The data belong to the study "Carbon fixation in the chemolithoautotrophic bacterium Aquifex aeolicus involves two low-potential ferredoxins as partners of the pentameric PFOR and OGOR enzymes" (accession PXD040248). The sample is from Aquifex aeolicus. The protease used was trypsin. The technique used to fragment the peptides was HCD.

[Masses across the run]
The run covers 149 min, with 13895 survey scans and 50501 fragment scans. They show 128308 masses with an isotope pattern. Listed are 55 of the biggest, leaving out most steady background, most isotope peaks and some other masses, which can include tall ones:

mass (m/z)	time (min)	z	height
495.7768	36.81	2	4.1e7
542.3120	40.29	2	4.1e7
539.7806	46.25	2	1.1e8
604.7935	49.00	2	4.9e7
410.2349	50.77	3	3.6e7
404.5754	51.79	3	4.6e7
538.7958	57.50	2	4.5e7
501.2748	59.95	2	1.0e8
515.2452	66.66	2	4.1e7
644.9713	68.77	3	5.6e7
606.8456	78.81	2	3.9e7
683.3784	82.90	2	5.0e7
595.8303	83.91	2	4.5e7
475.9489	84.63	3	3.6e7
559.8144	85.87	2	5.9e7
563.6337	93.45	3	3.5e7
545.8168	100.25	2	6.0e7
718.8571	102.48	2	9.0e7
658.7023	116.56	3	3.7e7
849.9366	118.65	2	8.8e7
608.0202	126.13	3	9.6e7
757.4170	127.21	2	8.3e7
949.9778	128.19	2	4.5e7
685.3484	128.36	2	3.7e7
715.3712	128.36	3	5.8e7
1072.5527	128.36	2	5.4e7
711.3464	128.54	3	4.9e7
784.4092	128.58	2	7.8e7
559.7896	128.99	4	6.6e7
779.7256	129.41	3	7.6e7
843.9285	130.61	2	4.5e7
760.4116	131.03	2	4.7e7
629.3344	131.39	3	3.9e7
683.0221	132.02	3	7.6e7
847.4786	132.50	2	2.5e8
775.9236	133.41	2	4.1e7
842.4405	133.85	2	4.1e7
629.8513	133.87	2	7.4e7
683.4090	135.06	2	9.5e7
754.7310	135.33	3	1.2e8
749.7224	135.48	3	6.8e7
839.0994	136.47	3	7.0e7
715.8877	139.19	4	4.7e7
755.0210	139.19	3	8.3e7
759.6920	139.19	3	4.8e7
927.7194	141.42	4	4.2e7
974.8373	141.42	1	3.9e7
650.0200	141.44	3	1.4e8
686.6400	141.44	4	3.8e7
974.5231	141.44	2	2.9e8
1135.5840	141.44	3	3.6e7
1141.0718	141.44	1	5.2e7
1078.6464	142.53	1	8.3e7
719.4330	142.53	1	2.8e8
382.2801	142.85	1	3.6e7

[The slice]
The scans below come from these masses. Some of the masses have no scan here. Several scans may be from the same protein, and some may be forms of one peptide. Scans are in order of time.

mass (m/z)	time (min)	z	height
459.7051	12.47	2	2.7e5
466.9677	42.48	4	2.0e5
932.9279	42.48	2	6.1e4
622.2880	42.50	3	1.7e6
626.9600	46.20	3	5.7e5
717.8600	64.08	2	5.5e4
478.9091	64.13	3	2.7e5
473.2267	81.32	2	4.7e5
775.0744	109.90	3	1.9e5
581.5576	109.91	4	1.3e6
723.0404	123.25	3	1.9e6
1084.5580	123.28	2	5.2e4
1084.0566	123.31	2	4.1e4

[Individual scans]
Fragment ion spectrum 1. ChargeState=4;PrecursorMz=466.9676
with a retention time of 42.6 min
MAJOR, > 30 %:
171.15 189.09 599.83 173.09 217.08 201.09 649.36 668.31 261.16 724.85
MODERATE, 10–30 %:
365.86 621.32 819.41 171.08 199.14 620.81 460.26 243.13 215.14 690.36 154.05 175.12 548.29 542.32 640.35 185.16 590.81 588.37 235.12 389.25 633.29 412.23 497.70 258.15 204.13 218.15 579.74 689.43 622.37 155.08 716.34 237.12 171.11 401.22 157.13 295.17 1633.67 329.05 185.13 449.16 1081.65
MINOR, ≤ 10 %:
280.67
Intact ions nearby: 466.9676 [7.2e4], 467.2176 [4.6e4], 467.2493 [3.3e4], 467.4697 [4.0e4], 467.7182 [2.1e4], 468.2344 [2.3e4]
Peak labels: 189.09 = a2 | 217.08 = b2 | 258.15 = y2-NH3 | 412.23 = y3 | 622.37 = y5 | 668.31 = y11 2+ | 716.34 = y12-NH3 2+ | 724.85 = y12 2+
Leading candidate: SEAELAEDHTC(+57.02)PIHQK
Assignment confidence: 0.90
Protein: Methionine--tRNA ligase (metG, O67298)

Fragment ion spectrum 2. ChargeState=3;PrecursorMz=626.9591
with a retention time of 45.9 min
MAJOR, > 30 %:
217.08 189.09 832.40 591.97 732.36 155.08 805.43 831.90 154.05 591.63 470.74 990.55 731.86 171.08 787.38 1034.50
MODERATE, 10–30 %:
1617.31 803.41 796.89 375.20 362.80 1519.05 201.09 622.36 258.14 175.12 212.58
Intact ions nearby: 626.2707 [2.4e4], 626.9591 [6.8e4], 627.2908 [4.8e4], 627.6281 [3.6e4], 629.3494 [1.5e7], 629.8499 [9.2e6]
Peak labels: 189.09 = a2 | 217.08 = b2 | 258.14 = y2-NH3 | 622.36 = y5 | 731.86 = y12 2+ | 787.38 = y13-H2O 2+ | 831.90 = y14 2+ | 832.40 = y14 2+ M+1 | 1034.50 = y8
Leading candidate: SEAELAEDHTC(+71.04)PIHQK
Assignment confidence: 0.35
Protein: Methionine--tRNA ligase (metG, O67298), if the peptide is right

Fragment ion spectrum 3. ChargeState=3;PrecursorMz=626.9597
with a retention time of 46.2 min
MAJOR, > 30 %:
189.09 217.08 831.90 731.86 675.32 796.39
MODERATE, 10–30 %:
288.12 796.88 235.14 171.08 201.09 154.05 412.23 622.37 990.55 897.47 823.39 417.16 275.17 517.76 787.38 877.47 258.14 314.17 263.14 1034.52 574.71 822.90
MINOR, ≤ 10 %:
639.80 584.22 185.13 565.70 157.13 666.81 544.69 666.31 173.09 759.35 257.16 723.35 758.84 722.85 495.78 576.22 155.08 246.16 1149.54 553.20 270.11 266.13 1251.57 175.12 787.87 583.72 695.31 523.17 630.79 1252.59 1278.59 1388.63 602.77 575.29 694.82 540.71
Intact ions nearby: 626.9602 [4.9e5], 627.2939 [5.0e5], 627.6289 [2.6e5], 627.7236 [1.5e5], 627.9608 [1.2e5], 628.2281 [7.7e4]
Compared with scan 1, the neutral mass is about 14.02 Da heavier. Recurring here: that scan's b2, y3 and y5. Shifted by that mass, divided by the ion's charge: that scan's y11 2+ to 675.32, y12 2+ to 731.86.
Peak labels: 157.13 = int. LA-CO | 173.09 = int. EA-CO | 185.13 = int. LA | 189.09 = a2 | 201.09 = int. EA | 217.08 = b2 | 257.16 = y2-H2O | 258.14 = y2-NH3 | 266.13 = int. HQ | 270.11 = b3-H2O | 275.17 = y2 | 288.12 = b3 | 314.17 = int. AEL | 412.23 = y3 | 417.16 = b4 | 517.76 = y8 2+ | 622.37 = y5 | 630.79 = y10-H2O 2+ | 639.80 = y10 2+ | 666.31 = y11-H2O 2+ | 666.81 = y11-H2O 2+ M+1 | 675.32 = y11 2+ | 722.85 = y12-H2O 2+ | 723.35 = y12-H2O 2+ M+1 | 731.86 = y12 2+ | 787.87 = y13-NH3 2+ | 822.90 = y14-H2O 2+ | 823.39 = y14-NH3 2+ | 831.90 = y14 2+ | 897.47 = y7 | 1034.52 = y8 | 1149.54 = y9 | 1278.59 = y10
Leading candidate: SEAELAEDHTC(+71.04)PIHQK
Assignment confidence: 0.75
Protein: Methionine--tRNA ligase (metG, O67298), if the peptide is right

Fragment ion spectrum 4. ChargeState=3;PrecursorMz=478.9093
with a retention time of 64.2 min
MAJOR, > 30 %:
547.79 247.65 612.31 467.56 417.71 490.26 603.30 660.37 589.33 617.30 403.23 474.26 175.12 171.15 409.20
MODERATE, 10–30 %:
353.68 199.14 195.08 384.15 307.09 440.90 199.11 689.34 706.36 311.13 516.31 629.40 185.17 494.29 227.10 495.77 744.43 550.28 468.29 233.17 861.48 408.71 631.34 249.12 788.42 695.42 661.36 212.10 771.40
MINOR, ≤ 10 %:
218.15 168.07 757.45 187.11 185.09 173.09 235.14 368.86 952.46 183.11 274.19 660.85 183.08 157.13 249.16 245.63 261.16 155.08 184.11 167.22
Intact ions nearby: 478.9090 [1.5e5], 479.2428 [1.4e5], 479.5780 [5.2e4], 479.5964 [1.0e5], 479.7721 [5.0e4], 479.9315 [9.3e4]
Peak labels: 175.12 = y1 | 184.11 = a2 | 195.08 = b2-NH3 | 199.11 = int. PE-CO | 212.10 = b2 | 227.10 = int. PE | 233.17 = int. FI-CO | 247.65 = y3 2+ | 261.16 = int. FI | 353.68 = y5 2+ | 408.71 = y6-H2O 2+ | 409.20 = y6-NH3 2+ | 417.71 = y6 2+ | 440.90 = y10 3+ | 474.26 = y7 2+ | 494.29 = y3 | 547.79 = y8 2+ | 603.30 = y9-H2O 2+ | 612.31 = y9 2+ | 689.34 = y5-NH3 | 706.36 = y5
Leading candidate: NPEFIQPDYRR
Assignment confidence: 0.99
Protein: Methionine--tRNA ligase (metG, O67298)

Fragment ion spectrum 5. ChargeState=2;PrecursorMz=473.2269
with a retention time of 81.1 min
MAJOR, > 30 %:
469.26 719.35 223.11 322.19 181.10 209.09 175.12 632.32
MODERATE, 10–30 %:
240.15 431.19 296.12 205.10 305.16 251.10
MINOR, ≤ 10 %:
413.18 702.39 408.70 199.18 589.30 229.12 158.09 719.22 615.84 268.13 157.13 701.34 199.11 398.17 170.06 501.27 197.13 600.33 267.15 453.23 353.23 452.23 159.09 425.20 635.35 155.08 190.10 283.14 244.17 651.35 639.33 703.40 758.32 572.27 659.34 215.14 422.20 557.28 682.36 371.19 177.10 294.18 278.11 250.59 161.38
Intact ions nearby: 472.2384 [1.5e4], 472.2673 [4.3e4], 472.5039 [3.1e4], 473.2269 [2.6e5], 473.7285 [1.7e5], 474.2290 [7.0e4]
Peak labels: 158.09 = y1-NH3 | 175.12 = y1 | 199.11 = a2 | 209.09 = b2-H2O | 223.11 = int. SY-CO | 251.10 = int. SY | 296.12 = b3-H2O | 305.16 = y2-NH3 | 322.19 = y2 | 398.17 = int. SYF | 408.70 = y6 2+ | 452.23 = y3-NH3 | 469.26 = y3 | 632.32 = y4 | 701.34 = y5-H2O | 719.35 = y5
Leading candidate: EPSYFFR
Assignment confidence: 0.99
Protein: Methionine--tRNA ligase (metG, O67298)

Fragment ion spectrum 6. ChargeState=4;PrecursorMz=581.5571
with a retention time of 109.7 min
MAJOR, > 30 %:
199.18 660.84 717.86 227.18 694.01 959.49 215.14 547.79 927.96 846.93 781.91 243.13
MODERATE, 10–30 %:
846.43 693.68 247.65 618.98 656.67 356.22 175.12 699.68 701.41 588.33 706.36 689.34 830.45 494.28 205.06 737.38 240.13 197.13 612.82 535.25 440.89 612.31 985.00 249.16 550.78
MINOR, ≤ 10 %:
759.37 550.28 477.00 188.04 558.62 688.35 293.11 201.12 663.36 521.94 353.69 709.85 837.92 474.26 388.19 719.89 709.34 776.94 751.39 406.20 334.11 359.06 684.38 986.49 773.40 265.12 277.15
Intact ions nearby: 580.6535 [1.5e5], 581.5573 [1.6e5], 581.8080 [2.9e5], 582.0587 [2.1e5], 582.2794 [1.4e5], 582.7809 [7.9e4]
Relative to scan 4, this peptide measures about 888.49 Da heavier. Shared peaks include scan 4's y3, y3 2+, y5, y5 2+, y7 2+, y8 2+, y9 2+ and y10 3+.
Peak labels: 175.12 = y1 | 199.18 = a2 | 215.14 = int. LE-CO | 227.18 = b2 | 243.13 = int. LE | 247.65 = y3 2+ | 249.16 = int. LY-CO | 265.12 = int. YE-CO | 277.15 = int. LY | 293.11 = int. YE | 353.69 = y5 2+ | 356.22 = b3 | 388.19 = int. ELY-H2O | 406.20 = int. ELY | 440.89 = y10 3+ | 474.26 = y7 2+ | 494.28 = y3 | 535.25 = int. YEKN | 547.79 = y8 2+ | 612.31 = y9 2+ | 612.82 = y9 2+ M+1 | 618.98 = y14 3+ | 656.67 = y15 3+ | 660.84 = y10 2+ | 688.35 = y5-H2O | 689.34 = y5-NH3 | 699.68 = y16 3+ | 706.36 = y5 | 709.34 = y11-NH3 2+ | 709.85 = y11-NH3 2+ M+1 | 717.86 = y11 2+ | 737.38 = y17 3+ | 773.40 = y12-NH3 2+ | 781.91 = y12 2+ | 837.92 = y13-NH3 2+ | 846.43 = y13 2+ | 846.93 = y13 2+ M+1 | 927.96 = y14 2+
Leading candidate: LLELYEKNPEFIQPDYRR
Assignment confidence: 0.99
Protein: Methionine--tRNA ligase (metG, O67298)
Probable second peptide in the scan: GM(+15.99)EELNLWR (2+, m/z 582.28): 205.06 = b2 | 334.11 = b3 | 588.33 = y4 | 701.41 = y5 | 830.45 = y6 | 959.49 = y7

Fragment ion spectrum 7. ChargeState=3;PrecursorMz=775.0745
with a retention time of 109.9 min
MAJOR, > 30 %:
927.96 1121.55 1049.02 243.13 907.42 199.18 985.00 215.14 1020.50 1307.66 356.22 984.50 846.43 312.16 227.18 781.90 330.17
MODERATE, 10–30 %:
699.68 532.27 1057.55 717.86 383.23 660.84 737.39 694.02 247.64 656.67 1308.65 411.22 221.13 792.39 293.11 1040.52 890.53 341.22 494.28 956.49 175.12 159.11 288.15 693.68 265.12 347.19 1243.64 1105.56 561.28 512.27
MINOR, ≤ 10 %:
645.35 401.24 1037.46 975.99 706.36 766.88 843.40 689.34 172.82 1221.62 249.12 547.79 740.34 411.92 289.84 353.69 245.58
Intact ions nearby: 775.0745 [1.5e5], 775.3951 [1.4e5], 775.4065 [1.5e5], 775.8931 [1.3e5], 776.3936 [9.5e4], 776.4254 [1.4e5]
The same neutral mass as scan 6, at another charge and at about the same time. The peaks in common include scan 6's y8 2+, y10 2+, y11 2+, y12 2+, y13 2+, y14 2+, y15 3+ and y16 3+.
Peak labels: 175.12 = y1 | 199.18 = a2 | 227.18 = b2 | 247.64 = y3 2+ | 353.69 = y5 2+ | 356.22 = b3 | 494.28 = y3 | 547.79 = y8 2+ | 656.67 = y15 3+ | 660.84 = y10 2+ | 689.34 = y5-NH3 | 699.68 = y16 3+ | 706.36 = y5 | 717.86 = y11 2+ | 781.90 = y12 2+ | 846.43 = y13 2+ | 927.96 = y14 2+ | 975.99 = y15-NH3 2+ | 984.50 = y15 2+ | 985.00 = y15 2+ M+1 | 1040.52 = y16-NH3 2+ | 1049.02 = y16 2+ | 1105.56 = y17 2+
Leading candidate: LLELYEKNPEFIQPDYRR
Assignment confidence: 0.99
Protein: Methionine--tRNA ligase (metG, O67298)
Probable second peptide in the scan: LESVTLDM(+15.99)LGQAEK (2+, m/z 775.39): 243.13 = b2 | 330.17 = b3 | 347.19 = y3 | 532.27 = y5 | 792.39 = y7 | 907.42 = y8 | 1020.50 = y9 | 1121.55 = y10

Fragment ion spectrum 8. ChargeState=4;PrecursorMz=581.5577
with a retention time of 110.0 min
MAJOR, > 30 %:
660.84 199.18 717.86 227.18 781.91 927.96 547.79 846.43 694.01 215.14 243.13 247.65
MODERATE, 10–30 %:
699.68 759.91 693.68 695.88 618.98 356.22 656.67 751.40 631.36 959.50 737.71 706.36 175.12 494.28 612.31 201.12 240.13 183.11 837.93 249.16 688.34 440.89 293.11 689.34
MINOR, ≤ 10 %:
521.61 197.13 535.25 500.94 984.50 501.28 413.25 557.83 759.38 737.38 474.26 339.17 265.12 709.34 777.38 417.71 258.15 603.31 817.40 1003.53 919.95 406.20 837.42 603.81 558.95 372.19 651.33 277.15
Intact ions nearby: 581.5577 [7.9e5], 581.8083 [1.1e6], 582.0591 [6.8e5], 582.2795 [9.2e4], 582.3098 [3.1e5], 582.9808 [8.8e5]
Same neutral mass as scan 7, at another charge and at about the same time. Shared peaks include that scan's y10 2+, y11 2+, y12 2+, y13 2+, y14 2+, y15 2+, y15 3+ and y16 3+.
Peak labels: 175.12 = y1 | 199.18 = a2 | 215.14 = int. LE-CO | 227.18 = b2 | 240.13 = int. EK-H2O | 243.13 = int. LE | 247.65 = y3 2+ | 249.16 = int. LY-CO | 258.15 = int. EK | 265.12 = int. YE-CO | 277.15 = int. LY | 293.11 = int. YE | 356.22 = b3 | 372.19 = int. EKN | 406.20 = int. ELY | 417.71 = y6 2+ | 440.89 = y10 3+ | 474.26 = y7 2+ | 494.28 = y3 | 521.61 = y12 3+ | 535.25 = int. YEKN | 547.79 = y8 2+ | 603.31 = y9-H2O 2+ | 612.31 = y9 2+ | 618.98 = y14 3+ | 656.67 = y15 3+ | 660.84 = y10 2+ | 689.34 = y5-NH3 | 699.68 = y16 3+ | 706.36 = y5 | 709.34 = y11-NH3 2+ | 717.86 = y11 2+ | 737.38 = y17 3+ | 737.71 = y17 3+ M+1 | 781.91 = y12 2+ | 817.40 = y6-NH3 | 837.42 = y13-H2O 2+ | 846.43 = y13 2+ | 927.96 = y14 2+ | 984.50 = y15 2+
Leading candidate: LLELYEKNPEFIQPDYRR
Assignment confidence: 0.99
Protein: Methionine--tRNA ligase (metG, O67298)

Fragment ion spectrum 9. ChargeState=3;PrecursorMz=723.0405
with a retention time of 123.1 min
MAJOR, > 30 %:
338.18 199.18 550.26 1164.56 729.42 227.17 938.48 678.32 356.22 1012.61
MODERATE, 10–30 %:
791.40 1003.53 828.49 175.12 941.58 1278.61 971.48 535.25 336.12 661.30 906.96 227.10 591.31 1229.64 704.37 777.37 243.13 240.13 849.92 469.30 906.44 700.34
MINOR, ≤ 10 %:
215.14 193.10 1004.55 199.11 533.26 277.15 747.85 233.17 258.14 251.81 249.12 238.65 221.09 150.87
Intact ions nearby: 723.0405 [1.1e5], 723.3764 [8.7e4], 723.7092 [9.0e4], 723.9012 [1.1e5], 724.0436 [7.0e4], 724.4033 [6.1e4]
Against scan 6, the neutral mass is about 156.10 Da lighter. Recurring here: that scan's b2, b3 and y1. Shifted by that mass, divided by the ion's charge: scan 6's y3 to 338.18 (y2 here), y5 to 550.26 (y4 here), y14 2+ to 849.92 (y13 2+ here).
Peak labels: 175.12 = y1 | 199.11 = int. PE-CO | 199.18 = a2 | 215.14 = int. LE-CO | 227.10 = int. PE | 227.17 = b2 | 240.13 = int. EK-H2O | 243.13 = int. LE | 258.14 = int. EK | 277.15 = int. LY | 338.18 = y2 | 356.22 = b3 | 469.30 = b4 | 535.25 = int. YEKN | 550.26 = y4 | 661.30 = y5-NH3 | 678.32 = y5 | 791.40 = y6 | 849.92 = y13 2+ | 906.44 = y14 2+ | 906.96 = b15-NH3 2+ | 938.48 = y7 | 1164.56 = y9 | 1229.64 = b10 | 1278.61 = y10
Leading candidate: LLELYEKNPEFIQPDYR
Assignment confidence: 0.99
Protein: Methionine--tRNA ligase (metG, O67298)

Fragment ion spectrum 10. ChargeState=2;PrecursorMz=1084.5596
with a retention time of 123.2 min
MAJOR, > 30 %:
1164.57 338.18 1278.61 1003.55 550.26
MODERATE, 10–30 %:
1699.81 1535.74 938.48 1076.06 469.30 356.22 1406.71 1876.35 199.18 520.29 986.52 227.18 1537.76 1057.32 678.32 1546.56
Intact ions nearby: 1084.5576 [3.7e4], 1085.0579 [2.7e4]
Peak labels: 199.18 = a2 | 227.18 = b2 | 338.18 = y2 | 356.22 = b3 | 469.30 = b4 | 550.26 = y4 | 678.32 = y5 | 938.48 = y7 | 986.52 = b8-NH3 | 1003.55 = b8 | 1164.57 = y9 | 1278.61 = y10 | 1406.71 = y11 | 1535.74 = y12
Leading candidate: LLELYEKNPEFIQPDYR as its M+1 isotope
Assignment confidence: 0.99
Protein: Methionine--tRNA ligase (metG, O67298)

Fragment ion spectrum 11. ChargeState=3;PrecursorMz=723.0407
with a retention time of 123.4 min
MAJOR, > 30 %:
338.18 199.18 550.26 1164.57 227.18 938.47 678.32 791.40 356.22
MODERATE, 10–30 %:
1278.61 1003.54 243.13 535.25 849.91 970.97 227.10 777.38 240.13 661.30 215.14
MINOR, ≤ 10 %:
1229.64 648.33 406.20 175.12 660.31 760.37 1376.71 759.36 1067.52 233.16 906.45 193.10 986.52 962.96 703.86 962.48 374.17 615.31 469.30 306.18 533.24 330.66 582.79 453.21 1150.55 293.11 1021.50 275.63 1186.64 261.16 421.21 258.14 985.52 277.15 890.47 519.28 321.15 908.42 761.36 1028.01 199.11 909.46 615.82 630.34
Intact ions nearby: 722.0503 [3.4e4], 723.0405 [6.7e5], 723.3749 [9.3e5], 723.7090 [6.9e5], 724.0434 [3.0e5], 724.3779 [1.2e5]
The same precursor as scan 9 and at about the same time. The peaks in common include scan 9's y4, y5, y6, y7, y9, y10, y13 2+ and y14 2+.
Peak labels: 175.12 = y1 | 199.11 = int. PE-CO | 199.18 = a2 | 215.14 = int. LE-CO | 227.10 = int. PE | 227.18 = b2 | 233.16 = int. FI-CO | 240.13 = int. EK-H2O | 243.13 = int. LE | 258.14 = int. EK | 261.16 = int. FI | 275.63 = y4 2+ | 277.15 = int. LY | 293.11 = int. YE | 321.15 = y2-NH3 | 330.66 = y5-H2O 2+ | 338.18 = y2 | 356.22 = b3 | 374.17 = int. PEF | 406.20 = int. ELY | 421.21 = int. YEK | 453.21 = y3 | 469.30 = b4 | 519.28 = int. LELY | 533.24 = y4-NH3 | 535.25 = int. YEKN | 550.26 = y4 | 582.79 = y9 2+ | 615.31 = int. PEFIQ | 660.31 = y5-H2O | 661.30 = y5-NH3 | 678.32 = y5 | 703.86 = y11 2+ | 759.36 = y12-H2O 2+ | 791.40 = y6 | 849.91 = y13 2+ | 906.45 = y14 2+ | 938.47 = y7 | 970.97 = y15 2+ | 986.52 = b8-NH3 | 1003.54 = b8 | 1067.52 = y8 | 1164.57 = y9 | 1229.64 = b10 | 1278.61 = y10 | 1376.71 = b11
Leading candidate: LLELYEKNPEFIQPDYR
Assignment confidence: 0.99
Protein: Methionine--tRNA ligase (metG, O67298)

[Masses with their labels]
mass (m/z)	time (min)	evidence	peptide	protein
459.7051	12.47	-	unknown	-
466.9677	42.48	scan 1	SEAELAEDHTC(+57.02)PIHQK	metG
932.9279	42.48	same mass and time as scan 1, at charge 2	SEAELAEDHTC(+57.02)PIHQK	metG
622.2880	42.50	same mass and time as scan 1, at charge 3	SEAELAEDHTC(+57.02)PIHQK	metG
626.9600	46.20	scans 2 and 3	SEAELAEDHTC(+71.04)PIHQK (uncertain)	metG, if the peptide is right
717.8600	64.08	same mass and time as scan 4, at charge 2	NPEFIQPDYRR	metG
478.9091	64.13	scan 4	NPEFIQPDYRR	metG
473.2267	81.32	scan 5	EPSYFFR	metG
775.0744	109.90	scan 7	LLELYEKNPEFIQPDYRR	metG
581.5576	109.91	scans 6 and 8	LLELYEKNPEFIQPDYRR	metG
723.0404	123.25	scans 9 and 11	LLELYEKNPEFIQPDYR	metG
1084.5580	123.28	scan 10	LLELYEKNPEFIQPDYR as its M+1 isotope	metG
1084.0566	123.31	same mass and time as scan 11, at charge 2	LLELYEKNPEFIQPDYR	metG

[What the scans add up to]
- Scans 1, 4, 5, 6, 7, 8, 9, 10 and 11: 5 peptides of Methionine--tRNA ligase (metG, O67298). These scans cover residues 137-152, 159-165 and 173-190 of its 497 residues. Scans 2 and 3 may belong here too.